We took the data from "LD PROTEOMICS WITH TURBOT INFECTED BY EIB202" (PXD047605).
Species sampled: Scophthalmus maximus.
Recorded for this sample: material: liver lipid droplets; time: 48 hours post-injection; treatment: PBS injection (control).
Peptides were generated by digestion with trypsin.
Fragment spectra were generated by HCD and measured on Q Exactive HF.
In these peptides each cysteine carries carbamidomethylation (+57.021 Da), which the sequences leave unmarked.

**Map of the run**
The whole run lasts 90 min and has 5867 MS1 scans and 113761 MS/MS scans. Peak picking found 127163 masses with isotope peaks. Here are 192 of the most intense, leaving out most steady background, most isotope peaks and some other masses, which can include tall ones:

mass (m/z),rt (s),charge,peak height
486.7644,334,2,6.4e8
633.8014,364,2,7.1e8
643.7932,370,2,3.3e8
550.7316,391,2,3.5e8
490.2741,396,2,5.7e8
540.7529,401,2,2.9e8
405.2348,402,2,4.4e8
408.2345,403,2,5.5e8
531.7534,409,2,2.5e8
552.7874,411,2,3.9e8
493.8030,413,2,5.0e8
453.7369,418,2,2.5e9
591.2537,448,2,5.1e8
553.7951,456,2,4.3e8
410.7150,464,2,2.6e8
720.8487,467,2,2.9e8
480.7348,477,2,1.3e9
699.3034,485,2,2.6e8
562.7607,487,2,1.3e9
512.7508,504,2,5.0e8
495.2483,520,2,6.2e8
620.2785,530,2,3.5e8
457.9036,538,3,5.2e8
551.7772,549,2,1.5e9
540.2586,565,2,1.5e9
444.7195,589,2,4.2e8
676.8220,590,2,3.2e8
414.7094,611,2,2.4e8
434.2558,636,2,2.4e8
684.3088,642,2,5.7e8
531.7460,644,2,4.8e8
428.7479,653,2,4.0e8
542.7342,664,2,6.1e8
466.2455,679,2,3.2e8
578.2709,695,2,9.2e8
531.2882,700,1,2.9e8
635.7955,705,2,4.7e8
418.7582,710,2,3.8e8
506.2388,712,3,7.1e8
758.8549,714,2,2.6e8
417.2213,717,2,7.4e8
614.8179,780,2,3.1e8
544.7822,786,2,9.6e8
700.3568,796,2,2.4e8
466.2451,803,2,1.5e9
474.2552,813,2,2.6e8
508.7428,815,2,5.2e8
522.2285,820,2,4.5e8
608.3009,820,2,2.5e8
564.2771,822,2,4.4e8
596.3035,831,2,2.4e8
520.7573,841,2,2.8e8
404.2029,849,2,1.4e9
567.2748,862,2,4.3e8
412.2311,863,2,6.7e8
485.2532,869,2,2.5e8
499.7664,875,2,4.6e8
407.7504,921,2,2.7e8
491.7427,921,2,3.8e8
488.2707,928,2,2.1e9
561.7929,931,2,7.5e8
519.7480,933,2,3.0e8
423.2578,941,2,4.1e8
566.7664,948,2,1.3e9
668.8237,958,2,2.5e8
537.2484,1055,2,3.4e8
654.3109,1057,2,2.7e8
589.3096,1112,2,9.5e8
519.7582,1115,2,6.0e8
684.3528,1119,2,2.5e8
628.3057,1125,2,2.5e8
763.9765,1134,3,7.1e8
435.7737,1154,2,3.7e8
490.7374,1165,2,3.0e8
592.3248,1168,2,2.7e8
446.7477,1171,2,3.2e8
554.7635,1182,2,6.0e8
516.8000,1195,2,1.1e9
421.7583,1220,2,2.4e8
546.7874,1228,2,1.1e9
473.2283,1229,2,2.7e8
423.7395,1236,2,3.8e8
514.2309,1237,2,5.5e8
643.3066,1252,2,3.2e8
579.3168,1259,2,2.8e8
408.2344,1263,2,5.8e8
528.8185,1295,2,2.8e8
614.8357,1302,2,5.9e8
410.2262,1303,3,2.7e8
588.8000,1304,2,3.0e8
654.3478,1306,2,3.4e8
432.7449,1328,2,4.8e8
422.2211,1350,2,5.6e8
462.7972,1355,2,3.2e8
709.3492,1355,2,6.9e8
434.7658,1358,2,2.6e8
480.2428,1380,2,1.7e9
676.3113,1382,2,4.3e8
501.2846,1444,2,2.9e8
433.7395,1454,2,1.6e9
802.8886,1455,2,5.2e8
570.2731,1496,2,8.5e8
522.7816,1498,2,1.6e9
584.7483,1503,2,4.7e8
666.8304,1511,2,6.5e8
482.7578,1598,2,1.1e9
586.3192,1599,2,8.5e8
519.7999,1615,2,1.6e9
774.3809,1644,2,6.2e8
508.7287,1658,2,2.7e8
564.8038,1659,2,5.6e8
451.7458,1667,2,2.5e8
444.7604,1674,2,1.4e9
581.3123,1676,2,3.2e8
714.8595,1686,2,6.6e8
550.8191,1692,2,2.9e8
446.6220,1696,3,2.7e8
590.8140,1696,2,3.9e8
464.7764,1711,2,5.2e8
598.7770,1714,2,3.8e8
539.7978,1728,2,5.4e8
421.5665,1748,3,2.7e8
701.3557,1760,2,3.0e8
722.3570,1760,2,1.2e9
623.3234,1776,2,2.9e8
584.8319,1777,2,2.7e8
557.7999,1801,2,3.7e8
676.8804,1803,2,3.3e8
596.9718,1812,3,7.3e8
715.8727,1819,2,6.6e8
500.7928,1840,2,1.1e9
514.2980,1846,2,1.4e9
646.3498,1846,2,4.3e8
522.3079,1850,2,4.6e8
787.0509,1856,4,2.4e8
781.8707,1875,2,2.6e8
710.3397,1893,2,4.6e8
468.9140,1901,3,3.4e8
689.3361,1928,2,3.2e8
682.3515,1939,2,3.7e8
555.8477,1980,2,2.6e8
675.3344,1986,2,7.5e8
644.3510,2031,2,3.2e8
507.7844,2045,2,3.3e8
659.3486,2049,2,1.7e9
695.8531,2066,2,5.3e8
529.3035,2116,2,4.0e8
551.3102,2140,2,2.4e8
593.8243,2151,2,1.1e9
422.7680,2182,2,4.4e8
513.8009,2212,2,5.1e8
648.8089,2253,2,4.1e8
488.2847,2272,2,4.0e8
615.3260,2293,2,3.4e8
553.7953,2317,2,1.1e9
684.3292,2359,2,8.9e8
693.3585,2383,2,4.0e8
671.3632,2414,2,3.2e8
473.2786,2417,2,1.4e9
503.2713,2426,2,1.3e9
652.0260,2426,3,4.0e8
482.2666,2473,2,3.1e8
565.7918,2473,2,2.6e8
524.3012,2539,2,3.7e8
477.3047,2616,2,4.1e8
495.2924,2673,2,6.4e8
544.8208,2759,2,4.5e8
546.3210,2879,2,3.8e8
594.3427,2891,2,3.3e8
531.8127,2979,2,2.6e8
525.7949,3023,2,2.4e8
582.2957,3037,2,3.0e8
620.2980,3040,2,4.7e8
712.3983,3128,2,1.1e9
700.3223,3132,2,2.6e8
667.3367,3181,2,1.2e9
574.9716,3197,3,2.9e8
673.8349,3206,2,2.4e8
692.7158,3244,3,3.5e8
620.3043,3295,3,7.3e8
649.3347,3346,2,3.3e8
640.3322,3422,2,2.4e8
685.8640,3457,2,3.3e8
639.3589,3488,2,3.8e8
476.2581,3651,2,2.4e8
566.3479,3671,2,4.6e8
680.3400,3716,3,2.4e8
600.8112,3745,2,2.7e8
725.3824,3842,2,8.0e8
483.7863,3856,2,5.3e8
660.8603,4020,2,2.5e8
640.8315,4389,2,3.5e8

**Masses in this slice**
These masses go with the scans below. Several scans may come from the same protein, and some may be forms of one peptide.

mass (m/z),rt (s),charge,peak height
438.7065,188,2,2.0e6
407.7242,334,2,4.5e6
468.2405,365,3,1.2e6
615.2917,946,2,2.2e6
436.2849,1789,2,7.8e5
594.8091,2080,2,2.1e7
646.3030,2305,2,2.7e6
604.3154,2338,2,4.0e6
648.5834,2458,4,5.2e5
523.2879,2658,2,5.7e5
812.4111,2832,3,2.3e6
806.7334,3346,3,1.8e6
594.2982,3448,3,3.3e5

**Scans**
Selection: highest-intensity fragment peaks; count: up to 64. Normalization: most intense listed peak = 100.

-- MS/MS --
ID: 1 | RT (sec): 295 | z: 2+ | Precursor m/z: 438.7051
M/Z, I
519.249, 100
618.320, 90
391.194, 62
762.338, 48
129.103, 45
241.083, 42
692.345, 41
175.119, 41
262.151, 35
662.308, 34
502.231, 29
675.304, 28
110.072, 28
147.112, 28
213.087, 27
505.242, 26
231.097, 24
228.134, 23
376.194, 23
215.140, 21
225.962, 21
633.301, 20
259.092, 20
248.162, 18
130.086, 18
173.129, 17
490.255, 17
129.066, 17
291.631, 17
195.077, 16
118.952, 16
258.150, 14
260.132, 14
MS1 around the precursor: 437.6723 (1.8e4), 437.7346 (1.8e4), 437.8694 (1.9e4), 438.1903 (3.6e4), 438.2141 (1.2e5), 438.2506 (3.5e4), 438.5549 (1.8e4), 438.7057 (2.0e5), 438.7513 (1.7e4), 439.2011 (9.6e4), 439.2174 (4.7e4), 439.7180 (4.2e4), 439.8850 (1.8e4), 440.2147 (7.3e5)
Ions assigned: y4 = 519.249, y5 = 618.320, y3 = 391.194, b2-H2O = 241.083, y1 = 175.119, y2 = 262.151, y4-NH3 = 502.231, a2 = 231.097, internal-VQ = 228.134, b2 = 259.092, y4²⁺ = 260.132
Putative peptide: EEVQESR (very high, 99%)
Source protein: Lamin-B2 (F2P81_025318, A0A6A4RV99)

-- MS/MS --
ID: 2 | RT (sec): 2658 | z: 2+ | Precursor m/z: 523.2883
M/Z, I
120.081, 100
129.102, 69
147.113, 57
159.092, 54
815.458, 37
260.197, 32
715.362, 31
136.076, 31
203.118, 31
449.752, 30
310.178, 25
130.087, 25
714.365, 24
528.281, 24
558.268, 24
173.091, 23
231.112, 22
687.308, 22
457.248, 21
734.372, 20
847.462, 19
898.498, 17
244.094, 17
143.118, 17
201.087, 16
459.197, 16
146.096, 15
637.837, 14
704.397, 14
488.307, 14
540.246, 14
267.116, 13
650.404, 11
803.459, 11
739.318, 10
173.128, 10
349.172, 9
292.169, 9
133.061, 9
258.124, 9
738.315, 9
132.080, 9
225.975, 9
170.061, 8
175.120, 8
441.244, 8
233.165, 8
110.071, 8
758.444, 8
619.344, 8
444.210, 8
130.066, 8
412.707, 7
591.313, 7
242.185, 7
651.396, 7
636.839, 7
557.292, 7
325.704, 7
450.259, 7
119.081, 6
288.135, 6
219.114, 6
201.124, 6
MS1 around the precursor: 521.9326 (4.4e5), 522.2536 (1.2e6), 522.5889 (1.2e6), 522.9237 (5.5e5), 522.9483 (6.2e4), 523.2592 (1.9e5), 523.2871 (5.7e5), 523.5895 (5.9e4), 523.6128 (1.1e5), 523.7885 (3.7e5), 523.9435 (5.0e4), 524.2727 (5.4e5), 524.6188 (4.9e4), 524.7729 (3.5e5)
Ions assigned: y1-H2O = 129.102, y1 = 147.113, y2 = 260.197, y1-NH3 = 130.087, b5 = 558.268, b6 = 687.308, y4 = 488.307, y7 = 803.459, y2-H2O = 242.185, y8-NH3²⁺ = 450.259
Putative peptide: ELDTVEVLK (low, 60%)
Source protein: Putative nischarin-like (SMAX5B_002783, A0A2U9BEA0), if the peptide is right

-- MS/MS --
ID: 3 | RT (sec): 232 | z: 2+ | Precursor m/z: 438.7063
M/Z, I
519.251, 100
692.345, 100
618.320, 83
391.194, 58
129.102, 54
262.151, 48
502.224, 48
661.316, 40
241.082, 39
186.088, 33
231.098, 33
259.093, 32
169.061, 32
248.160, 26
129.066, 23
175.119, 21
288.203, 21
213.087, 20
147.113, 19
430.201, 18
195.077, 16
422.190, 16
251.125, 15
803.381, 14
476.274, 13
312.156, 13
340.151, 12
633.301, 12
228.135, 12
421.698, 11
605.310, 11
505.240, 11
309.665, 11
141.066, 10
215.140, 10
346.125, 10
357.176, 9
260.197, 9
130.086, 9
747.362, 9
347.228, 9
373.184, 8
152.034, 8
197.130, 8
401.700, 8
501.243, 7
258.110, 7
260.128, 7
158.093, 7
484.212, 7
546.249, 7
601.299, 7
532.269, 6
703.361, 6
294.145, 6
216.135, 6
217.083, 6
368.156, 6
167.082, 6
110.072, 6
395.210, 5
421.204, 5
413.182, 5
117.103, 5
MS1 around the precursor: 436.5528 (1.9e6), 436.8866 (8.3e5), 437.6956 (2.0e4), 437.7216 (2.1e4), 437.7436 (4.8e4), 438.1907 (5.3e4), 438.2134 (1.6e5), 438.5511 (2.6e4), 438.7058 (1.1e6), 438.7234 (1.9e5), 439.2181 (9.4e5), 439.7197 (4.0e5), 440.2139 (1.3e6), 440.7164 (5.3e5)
Same precursor as scan 1. The peaks in common include that scan's b2, y1, y2, y3, y4, y4²⁺ and y5.
Ions assigned: y4 = 519.251, y5 = 618.320, y3 = 391.194, y2 = 262.151, y4-NH3 = 502.224, b2-H2O = 241.082, a2 = 231.098, b2 = 259.093, y1 = 175.119, y4-H2O²⁺ = 251.125, b3-H2O = 340.151, internal-VQ = 228.135, y5²⁺ = 309.665, internal-EVQ = 357.176, y6 = 747.362, y3-H2O = 373.184, y4-H2O = 501.243, internal-QE = 258.110, y4²⁺ = 260.128, y1-NH3 = 158.093, y5-NH3 = 601.299, internal-ES = 217.083
Putative peptide: EEVQESR (very high, 99%)
Source protein: Lamin-B2 (F2P81_025318, A0A6A4RV99)

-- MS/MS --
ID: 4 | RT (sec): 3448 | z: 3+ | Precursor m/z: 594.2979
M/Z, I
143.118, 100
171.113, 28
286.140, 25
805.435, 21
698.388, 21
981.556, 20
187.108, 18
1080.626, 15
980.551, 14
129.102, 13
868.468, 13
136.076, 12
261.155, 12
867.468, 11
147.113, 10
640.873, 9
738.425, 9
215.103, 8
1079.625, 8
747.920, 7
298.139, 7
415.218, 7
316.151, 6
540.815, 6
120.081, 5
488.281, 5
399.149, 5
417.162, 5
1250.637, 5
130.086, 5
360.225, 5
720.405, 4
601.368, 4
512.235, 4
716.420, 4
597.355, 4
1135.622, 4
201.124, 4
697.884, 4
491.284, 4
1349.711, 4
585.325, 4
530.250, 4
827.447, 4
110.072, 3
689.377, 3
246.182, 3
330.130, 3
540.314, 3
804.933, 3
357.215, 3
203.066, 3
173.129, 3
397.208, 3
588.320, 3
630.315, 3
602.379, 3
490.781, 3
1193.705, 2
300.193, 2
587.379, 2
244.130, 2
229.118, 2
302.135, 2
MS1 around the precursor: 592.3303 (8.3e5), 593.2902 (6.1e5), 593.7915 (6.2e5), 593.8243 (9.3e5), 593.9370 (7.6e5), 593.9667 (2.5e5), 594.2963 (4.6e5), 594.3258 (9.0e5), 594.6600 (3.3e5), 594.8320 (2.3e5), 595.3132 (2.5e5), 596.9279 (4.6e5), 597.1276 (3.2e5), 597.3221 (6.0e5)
Ions assigned: y1-H2O = 129.102, Imm-Y = 136.076, y1 = 147.113, y1-NH3 = 130.086, y6 = 716.420, y7-NH3 = 827.447, y2 = 246.182, y5 = 587.379
Putative peptide: MNAQLSEYQELLDVK (high, 90%)
Source protein: Lamin-B2 (F2P81_025318, A0A6A4RV99)
Probable second peptide in the scan: GLDVDSLVIEHIQVNK (3+, m/z 593.66): b2 = 171.113, y2 = 261.155, b3 = 286.140, y3 = 360.225, y4 = 488.281, y5 = 601.368, y6 = 738.425, y7 = 867.468, y8 = 980.551, y9 = 1079.625

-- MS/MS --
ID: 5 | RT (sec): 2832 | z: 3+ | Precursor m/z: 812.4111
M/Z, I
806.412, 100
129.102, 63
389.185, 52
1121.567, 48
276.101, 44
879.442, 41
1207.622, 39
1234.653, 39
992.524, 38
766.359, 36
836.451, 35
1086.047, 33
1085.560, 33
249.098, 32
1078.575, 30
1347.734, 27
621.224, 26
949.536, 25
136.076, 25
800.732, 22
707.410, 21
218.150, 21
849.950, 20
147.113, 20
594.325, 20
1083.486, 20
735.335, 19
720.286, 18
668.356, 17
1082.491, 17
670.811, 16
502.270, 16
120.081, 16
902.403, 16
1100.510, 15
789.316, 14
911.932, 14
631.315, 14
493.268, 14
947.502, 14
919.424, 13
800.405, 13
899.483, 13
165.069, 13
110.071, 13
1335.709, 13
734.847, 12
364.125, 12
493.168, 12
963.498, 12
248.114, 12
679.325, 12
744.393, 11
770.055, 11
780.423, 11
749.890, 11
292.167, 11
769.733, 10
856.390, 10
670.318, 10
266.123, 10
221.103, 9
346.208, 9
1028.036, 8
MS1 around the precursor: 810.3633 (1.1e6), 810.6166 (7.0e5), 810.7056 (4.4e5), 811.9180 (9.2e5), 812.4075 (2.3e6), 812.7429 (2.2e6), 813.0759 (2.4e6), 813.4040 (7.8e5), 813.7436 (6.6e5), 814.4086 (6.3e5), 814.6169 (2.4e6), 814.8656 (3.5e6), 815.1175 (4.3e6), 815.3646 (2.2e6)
Ions assigned: prec-H2O³⁺ = 806.412, y1-H2O = 129.102, y10 = 1207.622, y7 = 836.451, y18²⁺ = 1085.560, b2-NH3 = 249.098, y9 = 1078.575, b5-NH3 = 621.224, y8 = 949.536, Imm-Y = 136.076, y6 = 707.410, y2 = 218.150, y14²⁺ = 849.950, y1 = 147.113, y5 = 594.325, b9-NH3 = 1083.486, b12-NH3²⁺ = 735.335, b6-NH3 = 720.286, y11²⁺ = 668.356, b9-H2O = 1082.491, b11-NH3²⁺ = 670.811, Imm-F = 120.081, b9 = 1100.510, b8-H2O = 919.424, y15²⁺ = 899.483, Imm-H = 110.071, y11 = 1335.709, b12-H2O²⁺ = 734.847, b3-NH3 = 364.125, b4-NH3 = 493.168, b2-H2O = 248.114, b11²⁺ = 679.325, y12²⁺ = 749.890, internal-YK = 292.167, b14-NH3²⁺ = 856.390, b11-H2O²⁺ = 670.318, b2 = 266.123, y3 = 346.208, y17²⁺ = 1028.036
Putative peptide: QHDEQVSLYKEELELTFQAK (very high, 99%)
Source protein: Lamin-B2 (F2P81_025318, A0A6A4RV99)
Probable second peptide in the scan: M[+15.9949]QLLEIISTDQTSK (2+, m/z 811.92): b2 = 276.101, b3 = 389.185, b4 = 502.270, b5 = 631.315, b6 = 744.393, y7 = 766.359, y8 = 879.442, y9 = 992.524, y10 = 1121.567, y11 = 1234.653, y12 = 1347.734

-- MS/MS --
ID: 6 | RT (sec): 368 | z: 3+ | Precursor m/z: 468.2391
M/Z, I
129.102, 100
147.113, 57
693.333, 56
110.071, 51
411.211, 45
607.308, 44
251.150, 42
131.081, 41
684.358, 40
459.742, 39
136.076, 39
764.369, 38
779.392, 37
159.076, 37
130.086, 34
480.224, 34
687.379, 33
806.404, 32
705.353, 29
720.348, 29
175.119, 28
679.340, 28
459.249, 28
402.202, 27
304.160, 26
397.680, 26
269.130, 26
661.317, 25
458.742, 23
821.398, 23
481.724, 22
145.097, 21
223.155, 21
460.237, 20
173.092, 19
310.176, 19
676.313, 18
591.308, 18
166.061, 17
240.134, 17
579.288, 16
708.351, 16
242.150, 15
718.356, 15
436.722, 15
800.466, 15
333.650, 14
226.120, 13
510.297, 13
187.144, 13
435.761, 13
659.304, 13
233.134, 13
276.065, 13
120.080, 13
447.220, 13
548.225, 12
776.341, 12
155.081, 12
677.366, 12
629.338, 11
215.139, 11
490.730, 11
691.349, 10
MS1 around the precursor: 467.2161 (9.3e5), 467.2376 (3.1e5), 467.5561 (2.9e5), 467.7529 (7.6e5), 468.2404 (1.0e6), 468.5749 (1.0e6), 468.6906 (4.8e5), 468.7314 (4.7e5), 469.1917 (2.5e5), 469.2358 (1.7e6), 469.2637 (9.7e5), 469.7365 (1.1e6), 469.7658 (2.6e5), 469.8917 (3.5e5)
Ions assigned: y1-H2O = 129.102, y1 = 147.113, Imm-H = 110.071, Imm-Y = 136.076, y1-NH3 = 130.086, b6²⁺ = 397.680, b4²⁺ = 269.130, b8-H2O²⁺ = 481.724, y2 = 310.176, b5²⁺ = 333.650, y4 = 510.297, b6-H2O = 776.341, b8²⁺ = 490.730
Putative peptide: RQHDEQVSLYK (very high, 99%)
Source protein: Lamin-B2 (F2P81_025318, A0A6A4RV99)

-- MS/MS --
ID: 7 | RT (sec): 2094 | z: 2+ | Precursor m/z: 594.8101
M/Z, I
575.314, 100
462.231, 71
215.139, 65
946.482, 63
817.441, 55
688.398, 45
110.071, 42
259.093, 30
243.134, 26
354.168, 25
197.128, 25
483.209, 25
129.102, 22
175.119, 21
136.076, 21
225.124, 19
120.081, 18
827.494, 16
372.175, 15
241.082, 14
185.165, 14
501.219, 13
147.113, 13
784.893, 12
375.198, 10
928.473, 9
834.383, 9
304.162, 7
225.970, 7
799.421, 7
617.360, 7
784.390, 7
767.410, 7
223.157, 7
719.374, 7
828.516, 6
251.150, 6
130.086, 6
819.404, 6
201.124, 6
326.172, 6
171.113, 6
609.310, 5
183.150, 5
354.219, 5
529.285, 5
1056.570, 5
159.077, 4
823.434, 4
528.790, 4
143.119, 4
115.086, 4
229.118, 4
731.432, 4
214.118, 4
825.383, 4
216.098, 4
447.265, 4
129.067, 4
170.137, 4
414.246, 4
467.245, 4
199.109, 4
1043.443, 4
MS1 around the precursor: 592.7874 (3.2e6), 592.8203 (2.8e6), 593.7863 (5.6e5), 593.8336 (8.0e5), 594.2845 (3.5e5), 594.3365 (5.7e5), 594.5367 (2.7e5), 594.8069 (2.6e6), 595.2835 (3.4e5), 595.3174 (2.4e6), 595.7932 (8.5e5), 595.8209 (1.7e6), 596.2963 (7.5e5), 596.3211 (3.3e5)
Ions assigned: y5 = 575.314, y4 = 462.231, a2 = 215.139, y8 = 946.482, y7 = 817.441, y6 = 688.398, internal-EE = 259.093, b2 = 243.134, b3-H2O = 354.168, b4-H2O = 483.209, y1 = 175.119, b2-H2O = 225.124, b3 = 372.175, internal-EE-H2O = 241.082, b4 = 501.219, y3 = 375.198, y8-H2O = 928.473, y2 = 304.162, internal-LS = 201.124, internal-SA = 159.077
Putative peptide: ELEEILSAER (very high, 99%)
Source protein: Lamin-B2 (F2P81_025318, A0A6A4RV99)

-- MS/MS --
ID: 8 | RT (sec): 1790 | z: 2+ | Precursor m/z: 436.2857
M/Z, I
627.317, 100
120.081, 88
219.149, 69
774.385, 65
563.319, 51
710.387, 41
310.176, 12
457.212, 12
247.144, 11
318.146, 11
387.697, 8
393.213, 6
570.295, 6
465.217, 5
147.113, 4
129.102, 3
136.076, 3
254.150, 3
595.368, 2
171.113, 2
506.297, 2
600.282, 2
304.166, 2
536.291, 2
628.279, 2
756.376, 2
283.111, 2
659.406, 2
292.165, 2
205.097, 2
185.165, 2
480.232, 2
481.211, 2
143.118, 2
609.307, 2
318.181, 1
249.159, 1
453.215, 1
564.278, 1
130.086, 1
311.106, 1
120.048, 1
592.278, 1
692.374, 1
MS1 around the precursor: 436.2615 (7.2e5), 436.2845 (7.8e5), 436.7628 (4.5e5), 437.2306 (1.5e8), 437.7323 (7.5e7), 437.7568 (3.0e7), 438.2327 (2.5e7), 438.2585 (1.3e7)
Ions assigned: y1 = 147.113, y1-H2O = 129.102, y6 = 659.406, a2 = 185.165, y1-NH3 = 130.086
Putative peptide: VLLQALSK (high, 90%)
Source protein: Protein farnesyltransferase/geranylgeranyltransferase type-1 subunit alpha (F2P81_007904, A0A2U9CC73)
Probable second peptide in the scan: VFGLM[+15.9949]YK (2+, m/z 437.23): b2 = 247.144, b3 = 304.166, y2 = 310.176, y3 = 457.212, y4 = 570.295, y5 = 627.317, y6 = 774.385

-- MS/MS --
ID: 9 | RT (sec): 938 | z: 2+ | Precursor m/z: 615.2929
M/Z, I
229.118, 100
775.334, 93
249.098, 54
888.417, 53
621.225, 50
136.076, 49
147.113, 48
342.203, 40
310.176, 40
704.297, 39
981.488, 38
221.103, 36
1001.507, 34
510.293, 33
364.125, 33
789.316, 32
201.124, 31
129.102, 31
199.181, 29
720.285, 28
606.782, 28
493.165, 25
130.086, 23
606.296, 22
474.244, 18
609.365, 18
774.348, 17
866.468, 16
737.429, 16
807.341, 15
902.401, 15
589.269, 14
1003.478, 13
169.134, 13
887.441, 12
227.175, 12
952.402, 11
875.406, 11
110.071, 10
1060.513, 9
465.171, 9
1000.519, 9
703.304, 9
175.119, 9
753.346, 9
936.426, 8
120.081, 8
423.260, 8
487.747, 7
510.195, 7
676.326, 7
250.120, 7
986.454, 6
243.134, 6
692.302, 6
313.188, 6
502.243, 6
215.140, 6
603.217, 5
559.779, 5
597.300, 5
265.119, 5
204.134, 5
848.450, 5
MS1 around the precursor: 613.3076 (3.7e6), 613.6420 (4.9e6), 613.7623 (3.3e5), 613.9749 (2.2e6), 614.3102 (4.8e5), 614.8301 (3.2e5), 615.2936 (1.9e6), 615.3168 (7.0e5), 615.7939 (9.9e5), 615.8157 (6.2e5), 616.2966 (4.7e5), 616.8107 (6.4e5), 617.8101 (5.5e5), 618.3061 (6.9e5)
Compared with scan 6, the neutral mass is about 173.12 Da lighter. Recurring here: that scan's y1, y2 and y4.
Ions assigned: b2 = 249.098, b5 = 621.225, Imm-Y = 136.076, y1 = 147.113, y2 = 310.176, y8 = 981.488, a2 = 221.103, y4 = 510.293, b3 = 364.125, b7-H2O = 789.316, internal-SL = 201.124, y1-H2O = 129.102, prec-NH3²⁺ = 606.782, b4 = 493.165, y1-NH3 = 130.086, y5 = 609.365, y7 = 866.468, b8-H2O = 902.401, Imm-H = 110.071, a4 = 465.171, y3 = 423.260, internal-HDEQ = 510.195, b5-H2O = 603.217, y9²⁺ = 559.779, y7-H2O = 848.450
Putative peptide: [-17.0265]-QHDEQVSLYK (very high, 99%)
Source protein: Lamin-B2 (F2P81_025318, A0A6A4RV99)

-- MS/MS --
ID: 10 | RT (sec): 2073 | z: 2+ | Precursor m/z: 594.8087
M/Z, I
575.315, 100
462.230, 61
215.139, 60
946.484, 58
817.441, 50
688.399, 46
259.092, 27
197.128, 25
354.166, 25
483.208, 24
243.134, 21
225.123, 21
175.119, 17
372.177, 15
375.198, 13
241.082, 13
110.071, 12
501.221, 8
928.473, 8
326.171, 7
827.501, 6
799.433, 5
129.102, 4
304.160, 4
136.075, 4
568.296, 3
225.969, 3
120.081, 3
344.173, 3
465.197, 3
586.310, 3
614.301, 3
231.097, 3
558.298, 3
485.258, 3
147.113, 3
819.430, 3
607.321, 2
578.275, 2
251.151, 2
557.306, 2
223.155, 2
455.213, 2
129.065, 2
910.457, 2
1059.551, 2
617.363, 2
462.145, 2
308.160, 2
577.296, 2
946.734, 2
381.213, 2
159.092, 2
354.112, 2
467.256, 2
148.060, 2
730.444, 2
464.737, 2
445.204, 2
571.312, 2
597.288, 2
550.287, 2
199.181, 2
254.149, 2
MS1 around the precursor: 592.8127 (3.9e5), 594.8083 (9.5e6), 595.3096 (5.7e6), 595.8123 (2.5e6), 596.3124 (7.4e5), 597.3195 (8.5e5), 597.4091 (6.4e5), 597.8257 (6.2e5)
Same precursor as scan 7 and at about the same time. The peaks in common include scan 7's y1, y2, y3, y4, y5, y6, y7 and y8.
Ions assigned: y5 = 575.315, y4 = 462.230, a2 = 215.139, y8 = 946.484, y7 = 817.441, y6 = 688.399, internal-EE = 259.092, b3-H2O = 354.166, b4-H2O = 483.208, b2 = 243.134, b2-H2O = 225.123, y1 = 175.119, b3 = 372.177, y3 = 375.198, internal-EE-H2O = 241.082, b4 = 501.221, y8-H2O = 928.473, y7-H2O = 799.433, y2 = 304.160, a5 = 586.310, b5 = 614.301, internal-EE-CO = 231.097, internal-LEEI = 485.258, y5-H2O = 557.306, y8-H2O²⁺ = 464.737, y4-NH3 = 445.204
Putative peptide: ELEEILSAER (very high, 99%)
Source protein: Lamin-B2 (F2P81_025318, A0A6A4RV99)
Probable second peptide in the scan: HLEINPDHPIVETLR (3+, m/z 594.99): b2 = 251.151, b5 = 607.321, y5 = 617.363, y6 = 730.444, y7 = 827.501

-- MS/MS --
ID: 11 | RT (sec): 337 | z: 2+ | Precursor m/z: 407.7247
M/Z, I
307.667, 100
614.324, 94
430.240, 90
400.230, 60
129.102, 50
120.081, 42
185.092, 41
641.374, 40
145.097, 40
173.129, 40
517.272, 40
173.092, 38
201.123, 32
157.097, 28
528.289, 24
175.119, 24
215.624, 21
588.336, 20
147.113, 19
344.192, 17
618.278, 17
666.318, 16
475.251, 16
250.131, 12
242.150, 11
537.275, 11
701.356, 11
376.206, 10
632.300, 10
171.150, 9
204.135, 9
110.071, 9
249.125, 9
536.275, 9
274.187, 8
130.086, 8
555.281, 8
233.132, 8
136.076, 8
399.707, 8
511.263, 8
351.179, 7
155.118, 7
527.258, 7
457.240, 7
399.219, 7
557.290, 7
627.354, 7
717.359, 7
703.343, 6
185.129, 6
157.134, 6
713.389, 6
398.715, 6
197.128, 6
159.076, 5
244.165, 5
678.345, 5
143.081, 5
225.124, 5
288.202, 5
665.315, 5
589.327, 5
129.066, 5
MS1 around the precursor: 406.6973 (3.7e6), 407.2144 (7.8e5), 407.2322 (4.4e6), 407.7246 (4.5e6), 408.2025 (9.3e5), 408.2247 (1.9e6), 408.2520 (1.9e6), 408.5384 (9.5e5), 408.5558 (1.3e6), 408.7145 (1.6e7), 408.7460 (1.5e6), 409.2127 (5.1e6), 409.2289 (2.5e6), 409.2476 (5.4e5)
Ions assigned: y6²⁺ = 307.667, y6 = 614.324, y4 = 430.240, a2 = 173.129, y5 = 517.272, b2 = 201.123, y1 = 175.119, y4²⁺ = 215.624, y7 = 701.356, y7²⁺ = 351.179, prec-H2O²⁺ = 398.715
Putative peptide: LSPSPSAR (very high, 99%)
Source protein: Lamin-B2 (F2P81_025318, A0A6A4RV99)

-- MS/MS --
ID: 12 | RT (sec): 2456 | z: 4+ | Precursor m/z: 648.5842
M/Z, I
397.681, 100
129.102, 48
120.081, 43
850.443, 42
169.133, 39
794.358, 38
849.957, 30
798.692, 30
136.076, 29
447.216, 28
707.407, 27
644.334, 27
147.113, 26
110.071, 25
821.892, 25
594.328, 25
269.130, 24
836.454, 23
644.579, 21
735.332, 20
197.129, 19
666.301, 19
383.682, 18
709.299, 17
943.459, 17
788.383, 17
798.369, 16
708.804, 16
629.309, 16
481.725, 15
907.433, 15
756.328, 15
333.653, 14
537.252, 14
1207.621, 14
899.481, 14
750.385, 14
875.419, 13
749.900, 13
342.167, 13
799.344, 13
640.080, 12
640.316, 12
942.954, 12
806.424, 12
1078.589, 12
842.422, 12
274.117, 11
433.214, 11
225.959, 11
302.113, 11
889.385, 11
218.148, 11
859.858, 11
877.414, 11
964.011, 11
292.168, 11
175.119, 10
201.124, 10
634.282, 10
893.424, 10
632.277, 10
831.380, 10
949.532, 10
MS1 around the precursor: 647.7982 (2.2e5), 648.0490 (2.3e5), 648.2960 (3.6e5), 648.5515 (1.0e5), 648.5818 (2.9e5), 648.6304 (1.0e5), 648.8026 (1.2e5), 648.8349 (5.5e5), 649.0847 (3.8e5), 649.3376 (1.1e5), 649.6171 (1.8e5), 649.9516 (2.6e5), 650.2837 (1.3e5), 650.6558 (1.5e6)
Against scan 5, this peptide measures about 156.10 Da heavier. Shared peaks include scan 5's y6, y7, y8, y9, y10, y12²⁺, y14²⁺ and y15²⁺.
Ions assigned: b6²⁺ = 397.681, y1-H2O = 129.102, Imm-F = 120.081, b6 = 794.358, y14²⁺ = 849.957, Imm-Y = 136.076, b7²⁺ = 447.216, y6 = 707.407, prec-NH3⁴⁺ = 644.334, y1 = 147.113, Imm-H = 110.071, b13²⁺ = 821.892, y5 = 594.328, b4²⁺ = 269.130, y7 = 836.454, b5 = 666.301, b15²⁺ M+1 = 943.459, b8-H2O²⁺ = 481.725, b5²⁺ = 333.653, b4 = 537.252, y10 = 1207.621, y15²⁺ = 899.481, b7-H2O = 875.419, y12²⁺ = 749.900, b15²⁺ = 942.954, y13²⁺ = 806.424, y9 = 1078.589, y2 = 218.148, internal-YK = 292.168, y2-NH3 = 201.124, b7 = 893.424, y8 = 949.532
Putative peptide: RQHDEQVSLYKEELELTFQAK (very high, 99%)
Source protein: Lamin-B2 (F2P81_025318, A0A6A4RV99)

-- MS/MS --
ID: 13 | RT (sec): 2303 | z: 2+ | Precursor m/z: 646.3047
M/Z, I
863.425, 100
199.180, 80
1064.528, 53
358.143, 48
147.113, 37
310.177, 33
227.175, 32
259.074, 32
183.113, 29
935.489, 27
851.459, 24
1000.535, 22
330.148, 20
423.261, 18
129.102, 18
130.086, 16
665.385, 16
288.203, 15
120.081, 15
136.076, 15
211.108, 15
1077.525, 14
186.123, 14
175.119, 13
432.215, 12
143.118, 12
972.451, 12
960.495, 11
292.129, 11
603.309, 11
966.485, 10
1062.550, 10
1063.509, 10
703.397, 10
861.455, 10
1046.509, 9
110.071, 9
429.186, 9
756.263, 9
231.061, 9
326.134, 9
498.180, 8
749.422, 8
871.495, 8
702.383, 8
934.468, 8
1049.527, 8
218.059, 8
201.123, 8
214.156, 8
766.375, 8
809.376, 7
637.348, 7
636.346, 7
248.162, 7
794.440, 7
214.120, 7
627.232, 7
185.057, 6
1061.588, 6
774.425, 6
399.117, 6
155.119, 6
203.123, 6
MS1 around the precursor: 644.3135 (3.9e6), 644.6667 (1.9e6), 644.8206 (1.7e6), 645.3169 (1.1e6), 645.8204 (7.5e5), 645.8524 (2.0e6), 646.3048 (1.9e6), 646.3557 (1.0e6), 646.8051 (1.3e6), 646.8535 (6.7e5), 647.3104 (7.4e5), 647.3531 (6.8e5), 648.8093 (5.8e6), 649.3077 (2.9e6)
Ions assigned: y1 = 147.113, y2 = 310.177, a2 = 183.113, y7 = 851.459, y3 = 423.261, y1-H2O = 129.102, y1-NH3 = 130.086, y5 = 665.385, Imm-Y = 136.076, b2 = 211.108, y8 = 966.485, y9-H2O = 1063.509, b7 = 756.263, b3 = 326.134, b5 = 498.180, y6 = 794.440, b6 = 627.232
Putative peptide: [-17.0265]-QVDDGEEIIYK (very high, 98%)
Source protein: Lamin-B2 (F2P81_025318, A0A6A4RV99)

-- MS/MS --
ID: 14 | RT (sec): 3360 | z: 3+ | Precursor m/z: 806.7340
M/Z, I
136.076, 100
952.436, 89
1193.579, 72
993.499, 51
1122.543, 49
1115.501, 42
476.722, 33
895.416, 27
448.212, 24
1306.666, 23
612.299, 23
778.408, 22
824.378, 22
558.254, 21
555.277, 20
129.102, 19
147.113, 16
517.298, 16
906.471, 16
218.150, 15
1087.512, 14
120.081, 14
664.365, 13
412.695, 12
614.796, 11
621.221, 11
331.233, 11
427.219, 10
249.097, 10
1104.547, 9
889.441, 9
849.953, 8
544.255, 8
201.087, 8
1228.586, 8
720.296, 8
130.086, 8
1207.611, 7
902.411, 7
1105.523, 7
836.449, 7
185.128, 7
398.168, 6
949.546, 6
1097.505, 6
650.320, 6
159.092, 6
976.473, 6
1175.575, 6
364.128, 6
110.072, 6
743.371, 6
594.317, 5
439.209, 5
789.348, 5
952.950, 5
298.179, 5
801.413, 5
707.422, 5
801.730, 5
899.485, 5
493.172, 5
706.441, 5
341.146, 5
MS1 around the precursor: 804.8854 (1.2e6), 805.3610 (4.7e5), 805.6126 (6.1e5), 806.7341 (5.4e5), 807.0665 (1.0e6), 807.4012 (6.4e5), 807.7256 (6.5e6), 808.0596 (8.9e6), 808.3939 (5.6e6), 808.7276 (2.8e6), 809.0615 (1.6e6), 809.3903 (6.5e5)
Against scan 5, this peptide measures about 17.03 Da lighter. Shared peaks include that scan's y2, y5, y6, y7, y8, y10, y14²⁺ and y15²⁺. Moved by the same mass: scan 5's b2 to 249.097.
Ions assigned: Imm-Y = 136.076, b10-H2O = 1193.579, y1-H2O = 129.102, y1 = 147.113, y2 = 218.150, Imm-F = 120.081, b5 = 621.221, b2 = 249.097, y14²⁺ = 849.953, b6 = 720.296, y1-NH3 = 130.086, y10 = 1207.611, b8-H2O = 902.411, y7 = 836.449, y8 = 949.546, b3 = 364.128, Imm-H = 110.072, y5 = 594.317, y6 = 707.422, y15²⁺ = 899.485, b4 = 493.172
Putative peptide: [-17.0265]-QHDEQVSLYKEELELTFQAK (very high, 99%)
Source protein: Lamin-B2 (F2P81_025318, A0A6A4RV99)

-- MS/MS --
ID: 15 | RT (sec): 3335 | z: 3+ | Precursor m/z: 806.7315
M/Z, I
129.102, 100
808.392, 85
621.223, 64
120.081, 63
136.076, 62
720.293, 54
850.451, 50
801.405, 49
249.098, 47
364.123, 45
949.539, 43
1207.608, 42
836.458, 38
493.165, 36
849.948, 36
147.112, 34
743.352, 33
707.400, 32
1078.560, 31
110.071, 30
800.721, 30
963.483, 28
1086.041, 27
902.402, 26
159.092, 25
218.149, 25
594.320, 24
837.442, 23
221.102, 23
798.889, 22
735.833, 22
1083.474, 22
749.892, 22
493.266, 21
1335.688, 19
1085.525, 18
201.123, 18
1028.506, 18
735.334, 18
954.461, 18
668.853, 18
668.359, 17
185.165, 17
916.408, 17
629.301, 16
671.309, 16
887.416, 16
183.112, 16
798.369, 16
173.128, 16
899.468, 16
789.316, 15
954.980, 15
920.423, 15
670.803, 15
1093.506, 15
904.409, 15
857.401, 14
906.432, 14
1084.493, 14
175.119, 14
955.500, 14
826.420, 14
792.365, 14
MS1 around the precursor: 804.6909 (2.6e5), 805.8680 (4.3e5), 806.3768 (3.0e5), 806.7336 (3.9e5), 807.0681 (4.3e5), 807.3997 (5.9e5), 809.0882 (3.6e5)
The same precursor as scan 14 and at about the same time. Recurring here: scan 14's y1, y2, y5, y7, y8, y10, y14²⁺ and y15²⁺.
Ions assigned: y1-H2O = 129.102, b5 = 621.223, Imm-F = 120.081, Imm-Y = 136.076, b6 = 720.293, y14²⁺ M+1 = 850.451, b2 = 249.098, b3 = 364.123, y8 = 949.539, y10 = 1207.608, y7 = 836.458, b4 = 493.165, y14²⁺ = 849.948, y1 = 147.112, y6 = 707.400, y9 = 1078.560, Imm-H = 110.071, prec-H2O³⁺ = 800.721, b8-H2O = 902.402, y2 = 218.149, y5 = 594.320, a2 = 221.102, b12²⁺ M+1 = 735.833, b9 = 1083.474, y12²⁺ = 749.892, y2-NH3 = 201.123, b12²⁺ = 735.334, b16-H2O²⁺ = 954.461, y11²⁺ = 668.359, b11²⁺ M+1 = 671.309, y15²⁺ = 899.468, b7-H2O = 789.316, b8 = 920.423, b11²⁺ = 670.803, b15-NH3²⁺ = 904.409
Putative peptide: [-17.0265]-QHDEQVSLYKEELELTFQAK (very high, 99%)
Source protein: Lamin-B2 (F2P81_025318, A0A6A4RV99)

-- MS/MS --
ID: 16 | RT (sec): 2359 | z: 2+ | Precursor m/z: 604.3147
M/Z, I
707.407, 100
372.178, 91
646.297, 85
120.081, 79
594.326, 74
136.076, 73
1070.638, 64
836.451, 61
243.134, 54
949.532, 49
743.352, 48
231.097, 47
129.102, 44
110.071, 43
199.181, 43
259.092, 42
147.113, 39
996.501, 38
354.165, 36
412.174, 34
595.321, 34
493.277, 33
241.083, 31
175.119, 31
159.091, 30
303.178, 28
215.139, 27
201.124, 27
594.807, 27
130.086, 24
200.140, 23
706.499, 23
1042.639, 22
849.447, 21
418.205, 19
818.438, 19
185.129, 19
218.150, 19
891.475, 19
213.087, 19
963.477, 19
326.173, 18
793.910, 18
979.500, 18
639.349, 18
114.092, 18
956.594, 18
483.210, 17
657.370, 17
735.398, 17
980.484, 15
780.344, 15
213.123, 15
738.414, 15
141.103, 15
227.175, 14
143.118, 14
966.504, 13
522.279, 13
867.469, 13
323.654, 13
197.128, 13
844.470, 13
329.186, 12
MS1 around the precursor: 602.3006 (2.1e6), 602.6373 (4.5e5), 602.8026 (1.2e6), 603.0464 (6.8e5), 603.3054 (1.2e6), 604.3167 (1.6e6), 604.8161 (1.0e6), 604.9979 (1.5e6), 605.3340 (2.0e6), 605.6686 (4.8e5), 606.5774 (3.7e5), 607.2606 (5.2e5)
Compared with scan 5, this peptide measures about 1227.60 Da lighter. The peaks in common include that scan's y1, y2, y5, y6, y7 and y8.
Ions assigned: y6 = 707.407, b3 = 372.178, Imm-F = 120.081, y5 = 594.326, y7 = 836.451, y8 = 949.532, a2 = 231.097, y1-H2O = 129.102, b2 = 259.092, y1 = 147.113, b3-H2O = 354.165, y4 = 493.277, b2-H2O = 241.083, y2-NH3 = 201.124, y1-NH3 = 130.086, y2-H2O = 200.140, y7-H2O = 818.438, y2 = 218.150, b4-H2O = 483.210, y3-NH3 = 329.186
Putative peptide: EELELTFQAK (very high, 99%)
Source protein: Lamin-B2 (F2P81_025318, A0A6A4RV99)

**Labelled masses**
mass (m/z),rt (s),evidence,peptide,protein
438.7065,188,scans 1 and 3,EEVQESR,Lamin-B2 (A0A6A4RV99)
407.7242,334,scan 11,LSPSPSAR,Lamin-B2 (A0A6A4RV99)
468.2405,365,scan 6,RQHDEQVSLYK,Lamin-B2 (A0A6A4RV99)
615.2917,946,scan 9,[-17.0265]-QHDEQVSLYK,Lamin-B2 (A0A6A4RV99)
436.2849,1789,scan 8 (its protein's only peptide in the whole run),VLLQALSK,Protein farnesyltransferase/geranylgeranyltransferase type-1 subunit alpha (A0A2U9CC73) (rests on one peptide)
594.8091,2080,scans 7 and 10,ELEEILSAER,Lamin-B2 (A0A6A4RV99)
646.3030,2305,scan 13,[-17.0265]-QVDDGEEIIYK,Lamin-B2 (A0A6A4RV99)
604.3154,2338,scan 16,EELELTFQAK,Lamin-B2 (A0A6A4RV99)
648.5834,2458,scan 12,RQHDEQVSLYKEELELTFQAK,Lamin-B2 (A0A6A4RV99)
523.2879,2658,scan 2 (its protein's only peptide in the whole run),ELDTVEVLK (uncertain),"Putative nischarin-like (A0A2U9BEA0), if the peptide is right (rests on one peptide)"
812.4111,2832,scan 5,QHDEQVSLYKEELELTFQAK,Lamin-B2 (A0A6A4RV99)
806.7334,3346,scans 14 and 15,[-17.0265]-QHDEQVSLYKEELELTFQAK,Lamin-B2 (A0A6A4RV99)
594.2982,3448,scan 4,MNAQLSEYQELLDVK,Lamin-B2 (A0A6A4RV99)

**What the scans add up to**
- Scans 1, 3, 4, 5, 6, 7, 9, 10, 11, 12, 13, 14, 15 and 16: 10 peptides of Lamin-B2 (F2P81_025318, A0A6A4RV99). These scans cover residues 248-268, 288-294, 320-329, 350-364, 387-394 and 473-483 of its 726 residues.